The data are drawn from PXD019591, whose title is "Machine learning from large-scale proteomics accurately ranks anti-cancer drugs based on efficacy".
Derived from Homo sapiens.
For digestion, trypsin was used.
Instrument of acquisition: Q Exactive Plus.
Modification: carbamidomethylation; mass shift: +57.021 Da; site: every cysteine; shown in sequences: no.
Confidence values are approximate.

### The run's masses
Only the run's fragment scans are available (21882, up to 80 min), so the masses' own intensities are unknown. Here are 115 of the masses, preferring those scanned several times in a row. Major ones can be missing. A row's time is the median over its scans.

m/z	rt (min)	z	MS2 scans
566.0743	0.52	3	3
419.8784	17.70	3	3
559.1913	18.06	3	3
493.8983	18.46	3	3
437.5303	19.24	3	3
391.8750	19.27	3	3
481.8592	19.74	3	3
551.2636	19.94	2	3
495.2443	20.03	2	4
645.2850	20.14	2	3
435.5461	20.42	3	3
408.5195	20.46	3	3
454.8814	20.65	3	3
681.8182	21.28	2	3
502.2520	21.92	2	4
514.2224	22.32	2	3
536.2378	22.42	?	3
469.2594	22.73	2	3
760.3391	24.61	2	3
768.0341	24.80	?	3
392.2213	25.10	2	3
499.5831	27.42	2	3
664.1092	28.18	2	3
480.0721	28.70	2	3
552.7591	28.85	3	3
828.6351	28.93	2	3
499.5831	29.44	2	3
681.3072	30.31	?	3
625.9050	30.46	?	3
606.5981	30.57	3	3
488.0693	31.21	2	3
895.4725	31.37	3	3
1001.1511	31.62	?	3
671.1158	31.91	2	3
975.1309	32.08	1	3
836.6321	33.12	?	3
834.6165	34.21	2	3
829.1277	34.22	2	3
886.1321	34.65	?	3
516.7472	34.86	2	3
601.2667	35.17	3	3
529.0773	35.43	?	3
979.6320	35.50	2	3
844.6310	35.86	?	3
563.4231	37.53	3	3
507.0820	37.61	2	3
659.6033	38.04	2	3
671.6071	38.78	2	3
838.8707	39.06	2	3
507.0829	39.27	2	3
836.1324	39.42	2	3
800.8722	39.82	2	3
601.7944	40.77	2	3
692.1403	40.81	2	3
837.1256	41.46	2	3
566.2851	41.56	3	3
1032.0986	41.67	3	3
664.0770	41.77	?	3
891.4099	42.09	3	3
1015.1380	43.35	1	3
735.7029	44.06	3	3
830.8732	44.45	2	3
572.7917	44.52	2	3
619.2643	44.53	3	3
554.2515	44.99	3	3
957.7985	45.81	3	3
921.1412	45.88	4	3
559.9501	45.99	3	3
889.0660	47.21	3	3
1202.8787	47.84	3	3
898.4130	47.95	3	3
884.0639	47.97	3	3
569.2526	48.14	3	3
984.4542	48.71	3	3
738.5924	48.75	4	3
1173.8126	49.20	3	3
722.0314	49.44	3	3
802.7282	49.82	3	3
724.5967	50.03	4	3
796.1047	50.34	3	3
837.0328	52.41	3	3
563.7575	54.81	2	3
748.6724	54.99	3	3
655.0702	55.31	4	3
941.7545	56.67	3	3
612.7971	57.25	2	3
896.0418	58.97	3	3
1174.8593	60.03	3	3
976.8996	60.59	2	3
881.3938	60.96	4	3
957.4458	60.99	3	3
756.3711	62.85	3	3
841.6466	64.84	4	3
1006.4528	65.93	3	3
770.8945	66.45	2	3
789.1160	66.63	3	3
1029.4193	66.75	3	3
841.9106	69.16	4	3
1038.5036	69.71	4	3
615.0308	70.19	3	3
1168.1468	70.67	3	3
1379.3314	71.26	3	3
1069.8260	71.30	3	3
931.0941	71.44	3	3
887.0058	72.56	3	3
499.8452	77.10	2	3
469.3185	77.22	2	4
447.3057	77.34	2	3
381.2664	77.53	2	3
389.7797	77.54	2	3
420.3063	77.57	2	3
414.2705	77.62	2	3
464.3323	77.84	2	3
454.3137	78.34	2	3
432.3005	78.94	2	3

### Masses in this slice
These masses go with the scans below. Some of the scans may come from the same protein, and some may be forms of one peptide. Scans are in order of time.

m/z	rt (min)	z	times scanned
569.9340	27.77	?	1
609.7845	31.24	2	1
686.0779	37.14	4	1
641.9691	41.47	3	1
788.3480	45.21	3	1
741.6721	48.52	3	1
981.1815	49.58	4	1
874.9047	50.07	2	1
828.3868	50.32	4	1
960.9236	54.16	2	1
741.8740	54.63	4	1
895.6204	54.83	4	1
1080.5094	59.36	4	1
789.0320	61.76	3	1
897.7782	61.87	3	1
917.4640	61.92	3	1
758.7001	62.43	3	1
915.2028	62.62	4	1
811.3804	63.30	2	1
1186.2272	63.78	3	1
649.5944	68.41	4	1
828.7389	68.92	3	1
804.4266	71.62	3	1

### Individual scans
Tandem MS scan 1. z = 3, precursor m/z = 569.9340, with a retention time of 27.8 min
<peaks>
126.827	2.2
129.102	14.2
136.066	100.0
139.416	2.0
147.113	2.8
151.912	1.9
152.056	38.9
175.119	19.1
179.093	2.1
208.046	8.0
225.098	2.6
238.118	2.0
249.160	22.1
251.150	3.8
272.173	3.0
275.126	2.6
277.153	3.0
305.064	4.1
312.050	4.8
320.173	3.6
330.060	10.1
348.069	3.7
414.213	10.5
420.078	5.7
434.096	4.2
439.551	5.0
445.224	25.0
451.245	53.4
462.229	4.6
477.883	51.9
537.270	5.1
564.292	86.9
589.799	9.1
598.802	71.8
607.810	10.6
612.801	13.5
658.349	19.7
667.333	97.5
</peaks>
Putative peptide: YLHS(ph)PESRPVTGER
How sure: almost certain
What each peak is: 175.119 y1, 249.160 a2, 251.150 int. LH, 277.153 b2, 305.064 int. HS(ph), 414.213 b3, 451.245 y8²⁺, 462.229 y4, 477.883 y12³⁺, 537.270 precursor-H3PO4³⁺, 564.292 y10²⁺, 598.802 y11-H3PO4²⁺, 658.349 y6, 667.333 y12-H3PO4²⁺

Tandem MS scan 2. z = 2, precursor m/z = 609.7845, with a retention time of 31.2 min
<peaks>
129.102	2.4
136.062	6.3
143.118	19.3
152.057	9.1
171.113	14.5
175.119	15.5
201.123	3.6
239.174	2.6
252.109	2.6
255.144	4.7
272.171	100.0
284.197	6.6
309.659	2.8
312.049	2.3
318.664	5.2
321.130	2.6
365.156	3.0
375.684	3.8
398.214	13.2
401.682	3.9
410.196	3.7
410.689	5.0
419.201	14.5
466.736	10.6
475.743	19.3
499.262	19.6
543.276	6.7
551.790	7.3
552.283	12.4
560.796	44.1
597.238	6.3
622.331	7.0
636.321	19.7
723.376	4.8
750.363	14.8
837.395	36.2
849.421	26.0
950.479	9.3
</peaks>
Putative peptide: GLLSNHTGS(ph)PR
How sure: almost certain
What each peak is: 143.118 a2, 171.113 b2, 175.119 y1, 201.123 int. LS, 252.109 int. NH, 255.144 y2-NH3, 272.171 y2, 284.197 b3, 318.664 y6-H3PO4²⁺, 375.684 y7-H3PO4²⁺, 398.214 y4-H3PO4, 419.201 y8-H3PO4²⁺, 475.743 y9-H3PO4²⁺, 499.262 y5-H3PO4, 560.796 precursor-H3PO4²⁺, 597.238 y5, 622.331 b6, 636.321 y6-H3PO4, 723.376 b7, 750.363 y7-H3PO4, 837.395 y8-H3PO4, 849.421 b9-H3PO4, 950.479 y9-H3PO4

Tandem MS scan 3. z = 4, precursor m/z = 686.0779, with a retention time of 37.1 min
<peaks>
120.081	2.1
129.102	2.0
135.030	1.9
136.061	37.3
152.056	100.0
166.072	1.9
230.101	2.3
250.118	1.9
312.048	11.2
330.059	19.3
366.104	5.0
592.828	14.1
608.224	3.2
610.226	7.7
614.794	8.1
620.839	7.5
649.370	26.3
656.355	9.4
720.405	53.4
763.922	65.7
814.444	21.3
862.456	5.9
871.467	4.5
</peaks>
Putative peptide: PTS(ph)PFSTDSNTSAALSQSQRPRPTK
How sure: more likely than not
Next best: PT(ph)SPFSTDSNTSAALSQSQRPRPTK (less likely)
What each peak is (first sequence): 120.081 imm F, 129.102 y1-H2O, 366.104 b3, 592.828 y10²⁺, 610.226 b5, 649.370 y11²⁺, 720.405 y13²⁺, 763.922 y14²⁺, 814.444 y15²⁺, 862.456 y16-H2O²⁺, 871.467 y16²⁺

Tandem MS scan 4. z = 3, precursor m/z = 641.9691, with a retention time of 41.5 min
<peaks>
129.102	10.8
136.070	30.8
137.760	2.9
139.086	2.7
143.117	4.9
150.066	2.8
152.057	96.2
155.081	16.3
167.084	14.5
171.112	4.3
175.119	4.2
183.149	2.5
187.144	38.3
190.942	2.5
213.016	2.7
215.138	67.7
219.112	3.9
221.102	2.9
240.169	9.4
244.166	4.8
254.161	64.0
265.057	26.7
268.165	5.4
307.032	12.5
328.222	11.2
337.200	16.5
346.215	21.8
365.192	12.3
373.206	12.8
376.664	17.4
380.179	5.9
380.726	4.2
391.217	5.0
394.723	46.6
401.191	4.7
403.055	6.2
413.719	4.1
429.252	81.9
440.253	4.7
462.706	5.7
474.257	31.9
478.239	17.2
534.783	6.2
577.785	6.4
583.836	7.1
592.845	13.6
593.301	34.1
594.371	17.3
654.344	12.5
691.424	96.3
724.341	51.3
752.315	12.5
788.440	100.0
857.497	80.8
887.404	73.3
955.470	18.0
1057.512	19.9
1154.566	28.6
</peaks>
Putative peptide: RPHT(ph)PTPGIYMGRPTY
How sure: highly likely
What each peak is: 254.161 b2, 268.165 int. PGI, 373.206 b3-H2O, 376.664 b6-H2O²⁺, 380.179 y3, 391.217 b3, 413.719 b8-H3PO4²⁺, 462.706 b8²⁺, 474.257 b4-H3PO4, 577.785 y10²⁺, 593.301 y5, 724.341 y6, 752.315 b6-H2O, 887.404 y7, 1057.512 y9, 1154.566 y10

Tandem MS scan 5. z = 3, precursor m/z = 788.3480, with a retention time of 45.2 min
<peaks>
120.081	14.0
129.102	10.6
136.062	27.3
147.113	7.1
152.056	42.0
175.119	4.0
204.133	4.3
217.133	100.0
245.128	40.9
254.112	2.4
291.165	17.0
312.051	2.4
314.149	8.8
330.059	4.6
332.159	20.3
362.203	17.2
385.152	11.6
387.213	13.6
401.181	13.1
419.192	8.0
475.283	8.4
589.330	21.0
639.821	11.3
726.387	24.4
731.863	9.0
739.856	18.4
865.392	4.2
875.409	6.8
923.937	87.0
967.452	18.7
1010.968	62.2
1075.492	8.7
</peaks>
Putative peptide: no peptide assigned

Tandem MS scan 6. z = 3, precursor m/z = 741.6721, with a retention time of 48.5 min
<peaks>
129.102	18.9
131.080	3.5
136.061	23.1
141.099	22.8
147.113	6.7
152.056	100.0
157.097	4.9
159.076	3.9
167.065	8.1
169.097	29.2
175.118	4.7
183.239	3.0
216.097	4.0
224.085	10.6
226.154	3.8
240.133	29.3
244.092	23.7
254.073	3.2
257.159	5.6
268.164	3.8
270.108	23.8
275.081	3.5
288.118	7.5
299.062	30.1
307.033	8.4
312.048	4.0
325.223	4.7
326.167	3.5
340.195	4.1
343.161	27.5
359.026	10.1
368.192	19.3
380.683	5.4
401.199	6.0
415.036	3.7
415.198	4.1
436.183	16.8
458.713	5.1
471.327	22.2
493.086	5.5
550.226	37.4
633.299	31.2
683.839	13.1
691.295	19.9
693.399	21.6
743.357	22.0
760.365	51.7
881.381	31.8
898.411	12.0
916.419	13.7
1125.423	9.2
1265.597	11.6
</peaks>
Putative peptide: ASEIDQVVPAAQSS(ph)PINCEK
How sure: highly likely
What each peak is: 129.102 y1-H2O, 131.080 a2, 147.113 y1, 159.076 b2, 240.133 int. PAA, 268.164 int. VPA, 270.108 b3-H2O, 288.118 b3, 343.161 int. DQV, 368.192 int. PAAQ, 380.683 y6²⁺, 401.199 b4, 415.198 y7-H3PO4²⁺, 436.183 y3, 458.713 y8-H3PO4²⁺, 550.226 y4, 691.295 y12²⁺, 743.357 b7, 760.365 y6, 916.419 y8-H3PO4, 1125.423 y9-NH3

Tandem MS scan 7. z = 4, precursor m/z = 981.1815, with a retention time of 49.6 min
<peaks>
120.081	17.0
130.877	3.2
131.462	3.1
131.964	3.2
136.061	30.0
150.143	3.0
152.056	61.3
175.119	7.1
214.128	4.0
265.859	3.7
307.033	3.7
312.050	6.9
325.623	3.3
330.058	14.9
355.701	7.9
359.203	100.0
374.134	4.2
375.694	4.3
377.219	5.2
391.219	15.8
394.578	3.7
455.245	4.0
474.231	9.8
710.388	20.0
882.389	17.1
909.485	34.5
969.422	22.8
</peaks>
Putative peptide: GRPASLAGAQFGGSGLEDRPSSGSWGS(ph)GDQSSSSFDPSR
How sure: less likely
Next best: GRPASLAGAQFGGSGLEDRPSSGS(ph)WGSGDQSSSSFDPSR (less likely); GRPASLAGAQFGGS(ph)GLEDRPSSGSWGSGDQSSSSFDPSR (less likely); GRPASLAGAQFGGSGLEDRPS(ph)SGSWGSGDQSSSSFDPSR (less likely)
What each peak is (first sequence): 120.081 imm F, 175.119 y1, 214.128 b2, 355.701 b8²⁺, 359.203 y3, 391.219 b9²⁺, 455.245 b10²⁺, 474.231 y4, 710.388 b8, 882.389 y8, 909.485 b10, 969.422 y9

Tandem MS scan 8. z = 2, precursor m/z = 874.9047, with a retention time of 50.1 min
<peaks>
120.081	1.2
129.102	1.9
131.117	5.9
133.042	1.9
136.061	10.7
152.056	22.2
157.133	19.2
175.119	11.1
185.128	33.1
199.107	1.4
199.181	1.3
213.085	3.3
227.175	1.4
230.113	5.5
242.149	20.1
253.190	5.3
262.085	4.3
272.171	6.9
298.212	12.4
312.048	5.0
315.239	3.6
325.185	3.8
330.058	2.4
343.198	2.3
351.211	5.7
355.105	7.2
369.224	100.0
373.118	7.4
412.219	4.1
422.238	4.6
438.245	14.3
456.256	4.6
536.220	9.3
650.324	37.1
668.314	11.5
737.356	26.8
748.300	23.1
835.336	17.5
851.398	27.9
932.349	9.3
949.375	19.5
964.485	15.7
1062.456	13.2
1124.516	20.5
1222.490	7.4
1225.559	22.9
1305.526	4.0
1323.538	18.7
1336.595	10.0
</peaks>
Putative peptide: ALIQTCLNSPDS(ph)PPR
How sure: almost certain
What each peak is: 133.042 imm C(cam), 157.133 a2, 175.119 y1, 185.128 b2, 199.181 int. LI-CO, 213.085 int. PD, 227.175 int. LI, 230.113 int. QT, 242.149 int. IQ, 262.085 int. TC, 272.171 y2, 298.212 b3, 325.185 int. IQT-H2O, 343.198 int. IQT, 351.211 y3-H2O, 369.224 y3, 412.219 int. LNSP, 438.245 y4-H3PO4, 536.220 y4, 650.324 y6-H3PO4, 737.356 y7-H3PO4, 748.300 y6, 835.336 y7, 851.398 y8-H3PO4, 932.349 y8-NH3, 949.375 y8, 964.485 y9-H3PO4, 1062.456 y9, 1124.516 y10-H3PO4, 1222.490 y10, 1225.559 y11-H3PO4, 1305.526 y11-H2O, 1323.538 y11

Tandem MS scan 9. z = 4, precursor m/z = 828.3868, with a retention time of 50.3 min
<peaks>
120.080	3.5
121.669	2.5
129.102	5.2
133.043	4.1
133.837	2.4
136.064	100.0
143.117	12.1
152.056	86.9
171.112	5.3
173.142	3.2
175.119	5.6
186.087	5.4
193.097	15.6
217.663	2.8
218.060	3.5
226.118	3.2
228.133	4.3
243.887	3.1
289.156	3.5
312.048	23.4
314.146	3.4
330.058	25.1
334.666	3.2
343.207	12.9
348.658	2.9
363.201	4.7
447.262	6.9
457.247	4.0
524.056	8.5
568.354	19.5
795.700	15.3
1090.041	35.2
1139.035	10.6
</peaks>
Putative peptide: GIGYGQGAGCLSTDTGEHLGLQFQQS(ph)PKPAR
How sure: about even
What each peak is: 120.080 imm F, 133.043 imm C(cam), 143.117 a2, 171.112 b2, 175.119 y1, 186.087 int. GAG, 228.133 b3, 314.146 int. GQGA, 343.207 y3, 568.354 y5, 1090.041 y20-H3PO4²⁺, 1139.035 y20²⁺

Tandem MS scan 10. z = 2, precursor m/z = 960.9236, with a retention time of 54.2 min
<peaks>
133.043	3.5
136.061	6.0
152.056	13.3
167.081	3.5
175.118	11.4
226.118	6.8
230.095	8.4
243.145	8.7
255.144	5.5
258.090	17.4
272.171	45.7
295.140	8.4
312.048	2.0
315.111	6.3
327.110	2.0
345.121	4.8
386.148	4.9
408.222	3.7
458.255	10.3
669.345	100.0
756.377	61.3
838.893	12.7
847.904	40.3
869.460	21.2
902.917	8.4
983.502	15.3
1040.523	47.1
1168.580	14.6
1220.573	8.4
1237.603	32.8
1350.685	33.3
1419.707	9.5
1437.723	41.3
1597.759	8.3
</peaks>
Putative peptide: AGPCSLS(ph)QGNLSPNWPR
How sure: almost certain
What each peak is: 133.043 imm C(cam), 175.118 y1, 226.118 b3, 230.095 int. PC-CO, 255.144 y2-NH3, 258.090 int. PC, 272.171 y2, 315.111 int. GPC, 327.110 int. PCS-H2O, 345.121 int. PCS, 386.148 b4, 458.255 y3, 669.345 y5, 756.377 y6, 847.904 y15-H3PO4²⁺, 869.460 y7, 983.502 y8, 1040.523 y9, 1168.580 y10, 1237.603 y11-H3PO4, 1350.685 y12-H3PO4, 1437.723 y13-H3PO4, 1597.759 y14-H3PO4

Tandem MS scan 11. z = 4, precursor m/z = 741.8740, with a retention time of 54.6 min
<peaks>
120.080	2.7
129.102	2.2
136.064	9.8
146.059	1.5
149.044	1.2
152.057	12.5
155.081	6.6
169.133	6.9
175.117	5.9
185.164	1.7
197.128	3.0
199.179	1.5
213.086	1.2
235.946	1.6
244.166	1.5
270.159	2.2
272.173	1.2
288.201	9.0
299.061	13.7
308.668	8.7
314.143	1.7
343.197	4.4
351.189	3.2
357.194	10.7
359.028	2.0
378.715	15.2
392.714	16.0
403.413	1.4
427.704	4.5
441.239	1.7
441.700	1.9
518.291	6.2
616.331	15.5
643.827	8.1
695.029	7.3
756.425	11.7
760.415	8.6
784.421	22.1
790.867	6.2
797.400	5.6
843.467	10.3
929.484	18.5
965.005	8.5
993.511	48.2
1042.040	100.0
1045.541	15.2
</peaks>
Putative peptide: GHRPVS(ph)PAPGASGLRPCLWQLETELR
How sure: highly likely
What each peak is: 155.081 int. PG, 169.133 int. PV-CO, 175.117 y1, 197.128 int. PV, 288.201 y2, 308.668 b6-H3PO4²⁺, 351.189 b3, 357.194 b7-H3PO4²⁺, 392.714 b8-H3PO4²⁺, 441.239 b9-H3PO4²⁺, 441.700 b8²⁺, 518.291 y4, 616.331 b6-H3PO4, 695.029 y18³⁺, 760.415 y6, 784.421 b8-H3PO4, 929.484 y15²⁺, 965.005 y16²⁺, 993.511 y17²⁺, 1042.040 y18²⁺

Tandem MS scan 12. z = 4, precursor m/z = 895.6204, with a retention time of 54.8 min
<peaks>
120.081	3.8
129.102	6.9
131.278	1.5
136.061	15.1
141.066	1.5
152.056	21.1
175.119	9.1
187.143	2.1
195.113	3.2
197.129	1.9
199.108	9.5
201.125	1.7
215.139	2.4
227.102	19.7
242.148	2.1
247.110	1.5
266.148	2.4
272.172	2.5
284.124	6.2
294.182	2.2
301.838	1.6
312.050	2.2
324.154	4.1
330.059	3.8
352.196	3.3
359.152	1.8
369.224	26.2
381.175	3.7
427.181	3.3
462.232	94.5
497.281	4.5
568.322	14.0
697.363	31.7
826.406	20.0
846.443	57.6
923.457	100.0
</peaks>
Putative peptide: GT(ph)EPS(ph)PGGT(ph)PQPSRPVS(ph)PAGPPEGVPEEAQPPR
How sure: less likely
Next best: GTEPS(ph)PGGT(ph)PQPS(ph)RPVS(ph)PAGPPEGVPEEAQPPR (less likely); GT(ph)EPS(ph)PGGTPQPS(ph)RPVS(ph)PAGPPEGVPEEAQPPR (less likely); GT(ph)EPSPGGT(ph)PQPS(ph)RPVS(ph)PAGPPEGVPEEAQPPR (less likely)
What each peak is (first sequence): 141.066 b2-H3PO4, 175.119 y1, 195.113 int. PP, 197.129 int. PV, 199.108 int. EP-CO, 227.102 int. EP, 272.172 y2, 284.124 int. PEG, 324.154 int. PPE, 352.196 y3-NH3, 369.224 y3, 381.175 int. GPPE, 427.181 int. PEEA, 462.232 y8²⁺, 497.281 y4, 568.322 y5, 697.363 y6, 826.406 y7, 923.457 y8

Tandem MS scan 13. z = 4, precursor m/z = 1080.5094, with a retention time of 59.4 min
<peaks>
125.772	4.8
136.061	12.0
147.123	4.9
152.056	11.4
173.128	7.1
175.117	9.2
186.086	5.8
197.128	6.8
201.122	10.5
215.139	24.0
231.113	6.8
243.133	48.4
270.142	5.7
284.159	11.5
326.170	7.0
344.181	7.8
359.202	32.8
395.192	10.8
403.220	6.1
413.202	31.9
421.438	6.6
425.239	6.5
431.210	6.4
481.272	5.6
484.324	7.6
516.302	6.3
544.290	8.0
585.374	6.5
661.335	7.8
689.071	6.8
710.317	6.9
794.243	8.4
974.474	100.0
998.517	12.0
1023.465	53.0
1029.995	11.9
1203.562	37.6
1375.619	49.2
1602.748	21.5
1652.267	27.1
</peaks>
Putative peptide: IETSIGQSTVIIDLTEDSNEQPDSLVDHNKLNSEAS(ph)PSR
How sure: more likely than not
Next best: IETSIGQSTVIIDLTEDSNEQPDSLVDHNKLNS(ph)EASPSR (less likely)
What each peak is (first sequence): 173.128 int. SI-CO, 175.117 y1, 186.086 int. GQ, 201.122 int. SI, 215.139 a2, 243.133 b2, 326.170 b3-H2O, 344.181 b3, 359.202 y3, 403.220 a4, 413.202 b4-H2O, 431.210 b4, 516.302 a5, 544.290 b5, 661.335 y12-H3PO4²⁺, 710.317 y12²⁺, 974.474 y18-H3PO4²⁺, 998.517 b10-H2O, 1023.465 y18²⁺, 1203.562 y22-H3PO4²⁺, 1652.267 y29²⁺

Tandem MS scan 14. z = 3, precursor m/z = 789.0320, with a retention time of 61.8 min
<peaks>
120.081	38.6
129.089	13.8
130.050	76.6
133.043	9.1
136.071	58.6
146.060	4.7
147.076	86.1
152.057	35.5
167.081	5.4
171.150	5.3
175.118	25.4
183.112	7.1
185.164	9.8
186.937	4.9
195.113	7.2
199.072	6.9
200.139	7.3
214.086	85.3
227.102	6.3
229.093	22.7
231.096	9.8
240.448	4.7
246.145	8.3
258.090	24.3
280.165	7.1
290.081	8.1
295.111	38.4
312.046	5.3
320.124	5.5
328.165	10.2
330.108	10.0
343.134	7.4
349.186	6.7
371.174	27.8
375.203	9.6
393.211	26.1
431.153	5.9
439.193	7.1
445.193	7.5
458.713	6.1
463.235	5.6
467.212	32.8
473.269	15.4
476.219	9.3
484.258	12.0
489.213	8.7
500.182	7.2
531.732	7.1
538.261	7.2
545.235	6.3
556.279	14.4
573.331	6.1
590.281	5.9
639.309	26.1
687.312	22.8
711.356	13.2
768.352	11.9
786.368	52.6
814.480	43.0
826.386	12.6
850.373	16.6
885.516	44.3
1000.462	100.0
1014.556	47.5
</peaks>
Putative peptide: FM(ox)PPPTYTEVDPCILNNNVQ
How sure: highly likely
What each peak is: 120.081 imm F, 130.050 y1-NH3, 133.043 imm C(cam), 147.076 y1, 246.145 y2, 295.111 b2, 328.165 b3-CH4SO, 343.134 int. NNN, 371.174 int. PCI, 393.211 int. PPPT, 445.193 int. TEVD, 484.258 int. PCIL, 489.213 b4, 687.312 b6, 850.373 b7

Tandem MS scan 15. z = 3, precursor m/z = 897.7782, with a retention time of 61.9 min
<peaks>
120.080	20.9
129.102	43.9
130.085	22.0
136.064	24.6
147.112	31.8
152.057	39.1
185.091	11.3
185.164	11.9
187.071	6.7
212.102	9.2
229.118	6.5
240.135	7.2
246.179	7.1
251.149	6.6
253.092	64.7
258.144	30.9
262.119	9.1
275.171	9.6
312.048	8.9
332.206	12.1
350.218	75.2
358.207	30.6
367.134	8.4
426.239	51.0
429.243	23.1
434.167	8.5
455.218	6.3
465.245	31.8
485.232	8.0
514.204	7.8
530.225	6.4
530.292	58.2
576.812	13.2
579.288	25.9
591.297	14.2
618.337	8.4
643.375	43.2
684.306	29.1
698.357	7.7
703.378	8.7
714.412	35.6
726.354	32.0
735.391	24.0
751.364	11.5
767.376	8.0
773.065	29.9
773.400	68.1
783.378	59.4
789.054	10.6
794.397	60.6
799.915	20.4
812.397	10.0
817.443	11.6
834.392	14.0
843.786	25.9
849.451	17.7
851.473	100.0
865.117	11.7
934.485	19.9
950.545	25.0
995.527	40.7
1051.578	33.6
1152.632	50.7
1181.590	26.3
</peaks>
Putative peptide: VIHDNFGIVEGLM(ox)TTVHAITAT(ph)QK
How sure: highly likely
What each peak is: 120.080 imm F, 129.102 y1-H2O, 130.085 y1-NH3, 147.112 y1, 185.164 a2, 187.071 int. EG, 229.118 int. VE, 251.149 int. IH, 253.092 int. HD, 258.144 y2-NH3, 262.119 int. NF, 275.171 y2, 332.206 b3-H2O, 350.218 b3, 358.207 y3-H3PO4, 367.134 int. HDN, 426.239 y8-H3PO4²⁺, 429.243 y4-H3PO4, 434.167 int. DNFG, 465.245 b4, 514.204 int. HDNF, 530.292 y5-H3PO4, 579.288 b5, 591.297 b11²⁺, 643.375 y6-H3PO4, 698.357 a6, 714.412 y7-H3PO4, 726.354 b6, 735.391 y14-H3PO4²⁺, 783.378 b7, 799.915 y15-H3PO4²⁺, 812.397 y7, 849.451 y16-H3PO4²⁺, 851.473 y8-H3PO4, 865.117 precursor-H3PO4³⁺, 950.545 y9-H3PO4, 995.527 b9, 1051.578 y10-H3PO4, 1152.632 y11-H3PO4, 1181.590 b11

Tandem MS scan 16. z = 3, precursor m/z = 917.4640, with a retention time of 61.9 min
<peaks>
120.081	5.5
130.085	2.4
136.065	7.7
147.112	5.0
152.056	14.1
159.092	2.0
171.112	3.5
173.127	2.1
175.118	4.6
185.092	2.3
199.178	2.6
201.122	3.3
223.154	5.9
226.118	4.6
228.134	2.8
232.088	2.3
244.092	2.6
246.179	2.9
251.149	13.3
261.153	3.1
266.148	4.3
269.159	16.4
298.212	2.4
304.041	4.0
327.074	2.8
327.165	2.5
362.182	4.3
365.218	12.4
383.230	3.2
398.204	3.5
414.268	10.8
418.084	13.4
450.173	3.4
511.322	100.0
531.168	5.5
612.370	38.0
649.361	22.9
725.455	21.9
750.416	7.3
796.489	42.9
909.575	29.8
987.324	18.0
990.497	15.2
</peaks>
Putative peptide: HIELGVTGGGS(ph)PENGDGALLAITPPAVK
How sure: highly likely
What each peak is: 130.085 y1-NH3, 147.112 y1, 171.112 int. LG, 173.127 int. VT-CO, 201.122 int. VT, 223.154 a2, 244.092 int. EN, 246.179 y2, 251.149 b2, 266.148 int. PPA, 298.212 int. ALL, 362.182 b3-H2O, 365.218 int. PPAV, 383.230 int. AITP, 414.268 y4, 511.322 y5, 612.370 y6, 649.361 b6, 725.455 y7, 750.416 b7, 796.489 y8, 909.575 y9, 990.497 b11-H3PO4

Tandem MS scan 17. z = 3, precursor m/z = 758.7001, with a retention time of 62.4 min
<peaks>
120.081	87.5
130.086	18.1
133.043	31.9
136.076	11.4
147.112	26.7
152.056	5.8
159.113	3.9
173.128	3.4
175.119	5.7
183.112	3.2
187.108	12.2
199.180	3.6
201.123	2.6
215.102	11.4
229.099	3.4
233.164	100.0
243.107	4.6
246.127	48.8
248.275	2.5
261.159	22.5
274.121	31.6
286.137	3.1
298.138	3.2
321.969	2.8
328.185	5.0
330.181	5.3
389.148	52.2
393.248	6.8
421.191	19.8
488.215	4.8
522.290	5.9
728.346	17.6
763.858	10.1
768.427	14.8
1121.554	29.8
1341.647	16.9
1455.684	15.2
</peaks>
Putative peptide: FICLDVANGYSEHFVEFVK
How sure: almost certain
What each peak is: 120.081 imm F, 130.086 y1-NH3, 133.043 imm C(cam), 136.076 imm Y, 147.112 y1, 187.108 int. DV-CO, 215.102 int. DV, 233.164 a2, 243.107 int. ANG, 246.127 int. IC-CO, 261.159 b2, 274.121 int. IC, 286.137 int. DVA, 328.185 int. LDV, 389.148 int. CLD, 393.248 y3, 421.191 b3, 488.215 int. CLDV, 522.290 y4, 728.346 y12²⁺, 763.858 y13²⁺, 768.427 y6, 1121.554 y9, 1341.647 y11, 1455.684 y12

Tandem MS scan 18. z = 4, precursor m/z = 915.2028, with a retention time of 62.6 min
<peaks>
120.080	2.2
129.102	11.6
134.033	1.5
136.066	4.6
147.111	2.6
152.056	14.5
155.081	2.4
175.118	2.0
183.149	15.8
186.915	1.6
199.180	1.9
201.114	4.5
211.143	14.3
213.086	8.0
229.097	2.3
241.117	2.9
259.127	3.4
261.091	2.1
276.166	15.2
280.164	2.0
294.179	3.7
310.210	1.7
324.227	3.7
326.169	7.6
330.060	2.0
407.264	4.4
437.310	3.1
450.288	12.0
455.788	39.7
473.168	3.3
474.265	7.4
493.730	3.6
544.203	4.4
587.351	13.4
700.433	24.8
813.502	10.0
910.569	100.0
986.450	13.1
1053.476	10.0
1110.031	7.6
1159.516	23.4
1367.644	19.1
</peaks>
Putative peptide: VKTELLESEQGS(ph)PNVHNYPDMEAVPLLLNNVK
How sure: about even
Next best: VKTELLESEQGSPNVHNY(ph)PDMEAVPLLLNNVK (less likely); VKTELLES(ph)EQGSPNVHNYPDMEAVPLLLNNVK (less likely); VKT(ph)ELLESEQGSPNVHNYPDMEAVPLLLNNVK (less likely)
What each peak is (first sequence): 129.102 y1-H2O, 147.111 y1, 211.143 b2-NH3, 213.086 int. PD, 261.091 int. ME, 294.179 y5²⁺, 310.210 int. VPL, 324.227 int. PLL, 407.264 y7²⁺, 437.310 int. PLLL, 455.788 y8²⁺, 473.168 int. PDME, 474.265 y4, 544.203 int. PDMEA, 587.351 y5, 700.433 y6, 910.569 y8, 1053.476 b18²⁺, 1159.516 b20²⁺

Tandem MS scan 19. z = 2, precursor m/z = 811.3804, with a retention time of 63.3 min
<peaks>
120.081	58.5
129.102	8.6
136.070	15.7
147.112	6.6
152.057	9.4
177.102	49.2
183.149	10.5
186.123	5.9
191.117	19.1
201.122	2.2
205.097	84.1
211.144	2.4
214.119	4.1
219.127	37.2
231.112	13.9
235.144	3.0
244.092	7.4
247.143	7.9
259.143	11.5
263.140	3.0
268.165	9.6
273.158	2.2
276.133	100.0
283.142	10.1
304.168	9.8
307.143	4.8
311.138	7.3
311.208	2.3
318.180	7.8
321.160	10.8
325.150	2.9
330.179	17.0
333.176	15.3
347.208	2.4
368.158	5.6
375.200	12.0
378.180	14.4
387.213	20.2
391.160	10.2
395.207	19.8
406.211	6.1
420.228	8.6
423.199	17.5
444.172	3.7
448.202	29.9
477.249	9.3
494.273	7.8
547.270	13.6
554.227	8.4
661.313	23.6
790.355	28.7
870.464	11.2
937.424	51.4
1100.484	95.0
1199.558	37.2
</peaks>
Putative peptide: GFAFVYFENVDDAK
How sure: almost certain
What each peak is: 120.081 imm F, 129.102 y1-H2O, 147.112 y1, 177.102 a2, 186.123 int. NV-CO, 201.122 y2-NH3, 205.097 b2, 214.119 int. NV, 235.144 int. VY-CO, 244.092 int. EN, 247.143 int. FV, 263.140 int. VY, 276.133 b3, 283.142 int. YF-CO, 311.138 int. YF, 318.180 int. AFV, 333.176 y3, 391.160 int. FEN, 395.207 a4, 423.199 b4, 444.172 int. NVDD, 448.202 y4, 547.270 y5, 554.227 int. YFEN, 661.313 y6, 790.355 y7, 937.424 y8, 1100.484 y9, 1199.558 y10

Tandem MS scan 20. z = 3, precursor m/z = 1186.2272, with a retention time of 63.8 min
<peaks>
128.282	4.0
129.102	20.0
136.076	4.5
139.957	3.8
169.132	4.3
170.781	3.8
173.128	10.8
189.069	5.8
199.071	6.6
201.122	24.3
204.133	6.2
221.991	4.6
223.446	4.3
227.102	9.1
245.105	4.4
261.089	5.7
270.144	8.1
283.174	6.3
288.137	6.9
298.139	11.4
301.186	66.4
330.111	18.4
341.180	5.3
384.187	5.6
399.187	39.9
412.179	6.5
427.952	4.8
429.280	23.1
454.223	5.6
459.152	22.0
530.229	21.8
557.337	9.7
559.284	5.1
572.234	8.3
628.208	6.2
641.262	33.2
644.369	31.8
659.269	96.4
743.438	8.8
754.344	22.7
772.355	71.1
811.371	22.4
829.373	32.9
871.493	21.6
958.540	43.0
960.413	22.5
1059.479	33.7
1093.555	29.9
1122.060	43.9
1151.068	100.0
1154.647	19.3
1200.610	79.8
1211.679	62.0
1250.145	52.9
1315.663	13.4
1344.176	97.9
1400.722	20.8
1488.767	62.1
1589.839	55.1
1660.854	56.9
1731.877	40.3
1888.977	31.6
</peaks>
Putative peptide: SLS(ph)EMEIGMVVGGPEASAAATGGYGPVSGAVSGAKPGK
How sure: almost certain
What each peak is: 129.102 y1-H2O, 136.076 imm Y, 173.128 a2, 189.069 int. GM, 201.122 b2, 204.133 y2, 227.102 int. PE, 261.089 int. EM, 270.144 b3-H3PO4, 283.174 y3-H2O, 288.137 int. GMV, 298.139 int. PEA, 301.186 y3, 341.180 int. GPVS, 399.187 b4-H3PO4, 429.280 y4, 530.229 b5-H3PO4, 557.337 y6, 628.208 b5, 644.369 y7, 659.269 b6-H3PO4, 743.438 y8, 772.355 b7-H3PO4, 829.373 b8-H3PO4, 871.493 y10, 958.540 y11, 960.413 b9-H3PO4, 1059.479 b10-H3PO4, 1151.068 y27²⁺, 1154.647 y13, 1200.610 y28²⁺, 1211.679 y14, 1250.145 y29²⁺, 1315.663 y30²⁺, 1344.176 y31²⁺, 1400.722 y32²⁺, 1488.767 y17, 1589.839 y18, 1660.854 y19, 1731.877 y20

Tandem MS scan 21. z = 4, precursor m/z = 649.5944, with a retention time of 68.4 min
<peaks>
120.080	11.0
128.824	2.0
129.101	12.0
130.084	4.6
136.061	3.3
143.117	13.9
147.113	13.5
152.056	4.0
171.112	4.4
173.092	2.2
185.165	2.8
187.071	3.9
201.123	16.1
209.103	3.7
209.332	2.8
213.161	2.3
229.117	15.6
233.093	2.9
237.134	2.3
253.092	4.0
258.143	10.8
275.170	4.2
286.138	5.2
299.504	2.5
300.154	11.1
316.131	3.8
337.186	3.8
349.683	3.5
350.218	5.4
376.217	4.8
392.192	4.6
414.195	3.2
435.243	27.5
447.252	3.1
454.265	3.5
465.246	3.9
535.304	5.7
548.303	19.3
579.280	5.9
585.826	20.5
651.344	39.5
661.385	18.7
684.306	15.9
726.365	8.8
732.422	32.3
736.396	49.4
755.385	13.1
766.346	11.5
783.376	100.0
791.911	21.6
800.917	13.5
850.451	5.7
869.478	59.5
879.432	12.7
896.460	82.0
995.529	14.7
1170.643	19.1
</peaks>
Against scan 15, this peptide measures about 95.96 Da lighter. The peaks in common include that scan's b3, b4, b5, b7, b9, y1 and y2.
Putative peptide: VIHDNFGIVEGLMTTVHAITATQK
How sure: almost certain
What each peak is: 120.080 imm F, 129.101 y1-H2O, 130.084 y1-NH3, 143.117 int. GI-CO, 147.113 y1, 171.112 int. GI, 173.092 int. TA, 185.165 a2, 187.071 int. EG, 201.123 int. TV, 209.103 int. HA, 213.161 b2, 229.117 int. VE, 233.093 int. MT, 237.134 int. VH, 253.092 int. HD, 258.143 y2-NH3, 275.170 y2, 286.138 int. VEG, 300.154 int. EGL, 350.218 b3, 376.217 y3, 392.192 b7²⁺, 435.243 y8²⁺, 447.252 y4, 465.246 b4, 535.304 y10²⁺, 548.303 y5, 579.280 b5, 585.826 y11²⁺, 651.344 y12²⁺, 661.385 y6, 732.422 y7, 736.396 y14²⁺, 755.385 a7, 766.346 b7-NH3, 783.376 b7, 791.911 y15-H2O²⁺, 800.917 y15²⁺, 850.451 y16²⁺, 869.478 y8, 879.432 b8-NH3, 896.460 b8, 995.529 b9, 1170.643 y11

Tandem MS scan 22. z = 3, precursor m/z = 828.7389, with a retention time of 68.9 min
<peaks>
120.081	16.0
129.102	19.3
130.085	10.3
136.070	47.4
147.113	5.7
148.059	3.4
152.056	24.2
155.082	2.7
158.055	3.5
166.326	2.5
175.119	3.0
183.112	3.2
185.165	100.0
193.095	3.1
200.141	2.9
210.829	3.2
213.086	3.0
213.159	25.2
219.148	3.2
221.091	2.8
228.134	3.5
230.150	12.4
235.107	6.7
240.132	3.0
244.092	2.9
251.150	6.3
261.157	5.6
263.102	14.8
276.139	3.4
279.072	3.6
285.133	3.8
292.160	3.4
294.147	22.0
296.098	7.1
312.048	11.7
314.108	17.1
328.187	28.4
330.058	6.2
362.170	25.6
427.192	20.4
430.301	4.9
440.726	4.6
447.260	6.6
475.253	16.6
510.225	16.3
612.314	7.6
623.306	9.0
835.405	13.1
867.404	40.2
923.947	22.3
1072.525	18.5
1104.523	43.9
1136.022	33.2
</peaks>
Putative peptide: LVDFVIHFM(ox)EEIDKEISEM(ox)K
How sure: highly likely
What each peak is: 120.081 imm F, 129.102 y1-H2O, 130.085 y1-NH3, 147.113 y1, 185.165 a2, 213.159 b2, 230.150 y2-CH4SO, 276.139 y2-H2O, 294.147 y2, 328.187 b3, 362.170 int. VDF, 440.726 y7²⁺, 447.260 a4, 475.253 b4, 510.225 y4, 623.306 y5

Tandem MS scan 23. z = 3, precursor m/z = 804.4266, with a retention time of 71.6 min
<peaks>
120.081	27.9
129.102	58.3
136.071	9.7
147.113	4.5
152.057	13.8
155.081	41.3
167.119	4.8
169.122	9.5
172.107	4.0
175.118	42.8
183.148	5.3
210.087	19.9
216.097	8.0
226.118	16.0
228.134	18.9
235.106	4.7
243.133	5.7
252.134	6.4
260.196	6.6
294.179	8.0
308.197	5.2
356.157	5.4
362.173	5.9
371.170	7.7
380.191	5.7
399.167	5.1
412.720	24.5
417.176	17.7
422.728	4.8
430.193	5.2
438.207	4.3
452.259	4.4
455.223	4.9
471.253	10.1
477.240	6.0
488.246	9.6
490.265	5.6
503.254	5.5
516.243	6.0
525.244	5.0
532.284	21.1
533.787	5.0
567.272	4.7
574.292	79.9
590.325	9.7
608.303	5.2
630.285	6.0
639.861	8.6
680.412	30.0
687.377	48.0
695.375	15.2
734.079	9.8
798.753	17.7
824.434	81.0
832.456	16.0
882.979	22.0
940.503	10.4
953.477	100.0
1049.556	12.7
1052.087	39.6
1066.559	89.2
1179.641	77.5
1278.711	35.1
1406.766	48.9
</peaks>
Putative peptide: (carb)-KFDVNTSAVQVLIEHIGNLDR
How sure: highly likely
What each peak is: 120.081 imm F, 172.107 b1, 175.118 y1, 216.097 int. NT, 228.134 int. VQ, 243.133 int. IE, 380.191 int. IEH, 412.720 y7²⁺, 417.176 b3-NH3, 430.193 int. DVNT, 477.240 y8²⁺, 503.254 b9²⁺, 516.243 b4-NH3, 533.787 y9²⁺, 574.292 y5, 590.325 y10²⁺, 608.303 b11-NH3²⁺, 630.285 b5-NH3, 639.861 y11²⁺, 687.377 y6, 695.375 y12-NH3²⁺, 798.753 precursor-NH3³⁺, 824.434 y7, 832.456 y15²⁺, 882.979 y16²⁺, 953.477 y8, 1066.559 y9, 1179.641 y10, 1278.711 y11, 1406.766 y12

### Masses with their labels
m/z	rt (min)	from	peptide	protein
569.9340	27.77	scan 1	YLHS(ph)PESRPVTGER	KAT6B
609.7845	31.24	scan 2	GLLSNHTGS(ph)PR	CHAF1A
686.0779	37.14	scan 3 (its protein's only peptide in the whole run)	PTS(ph)PFSTDSNTSAALSQSQRPRPTK (site uncertain)	ROBO2 (rests on one peptide)
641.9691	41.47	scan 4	RPHT(ph)PTPGIYMGRPTY	TRA2B
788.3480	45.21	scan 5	unlabelled	-
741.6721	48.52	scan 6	ASEIDQVVPAAQSS(ph)PINCEK	USP1
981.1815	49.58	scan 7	GRPASLAGAQFGGSGLEDRPSSGSWGS(ph)GDQSSSSFDPSR (only a guess)	TCF3 (or a close relative), if the peptide is right
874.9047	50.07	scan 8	ALIQTCLNSPDS(ph)PPR	SRF
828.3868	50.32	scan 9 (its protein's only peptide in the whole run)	GIGYGQGAGCLSTDTGEHLGLQFQQS(ph)PKPAR (uncertain)	CSRP3, if the peptide is right (rests on one peptide)
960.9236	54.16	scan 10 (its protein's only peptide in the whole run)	AGPCSLS(ph)QGNLSPNWPR	ARHGAP6 (rests on one peptide)
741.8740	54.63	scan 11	GHRPVS(ph)PAPGASGLRPCLWQLETELR	RLF
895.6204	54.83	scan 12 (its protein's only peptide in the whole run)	GT(ph)EPS(ph)PGGT(ph)PQPSRPVS(ph)PAGPPEGVPEEAQPPR (only a guess)	BCL7C, if the peptide is right (rests on one peptide)
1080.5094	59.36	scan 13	IETSIGQSTVIIDLTEDSNEQPDSLVDHNKLNSEAS(ph)PSR (site uncertain)	CHAF1A
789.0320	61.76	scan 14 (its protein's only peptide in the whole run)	FM(ox)PPPTYTEVDPCILNNNVQ	TXNIP (rests on one peptide)
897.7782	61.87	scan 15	VIHDNFGIVEGLM(ox)TTVHAITAT(ph)QK	GAPDH
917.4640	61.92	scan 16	HIELGVTGGGS(ph)PENGDGALLAITPPAVK	SRCAP
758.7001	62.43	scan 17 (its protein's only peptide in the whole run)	FICLDVANGYSEHFVEFVK	GMPR (rests on one peptide)
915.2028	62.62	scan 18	VKTELLESEQGS(ph)PNVHNYPDMEAVPLLLNNVK (site uncertain)	KLF12
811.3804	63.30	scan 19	GFAFVYFENVDDAK	TRA2B
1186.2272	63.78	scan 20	SLS(ph)EMEIGMVVGGPEASAAATGGYGPVSGAVSGAKPGK	SRF
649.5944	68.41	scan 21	VIHDNFGIVEGLMTTVHAITATQK	GAPDH
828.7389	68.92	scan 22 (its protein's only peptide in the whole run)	LVDFVIHFM(ox)EEIDKEISEM(ox)K	ARPC4 (rests on one peptide)
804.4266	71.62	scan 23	(carb)-KFDVNTSAVQVLIEHIGNLDR	CLTC

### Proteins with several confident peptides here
- Scans 2 and 13: 2 peptides of Chromatin assembly factor 1 subunit A (CHAF1A, Q13111). These scans cover residues 106-144 and 764-774 of its 956 residues.
- Scans 4 and 19: 2 peptides of Transformer-2 protein homolog beta (TRA2B, P62995). These scans cover residues 160-173 and 198-213 of its 288 residues.
- Scans 8 and 20: 2 peptides of Serum response factor (SRF, P11831). These scans cover residues 101-138 and 213-227 of its 508 residues.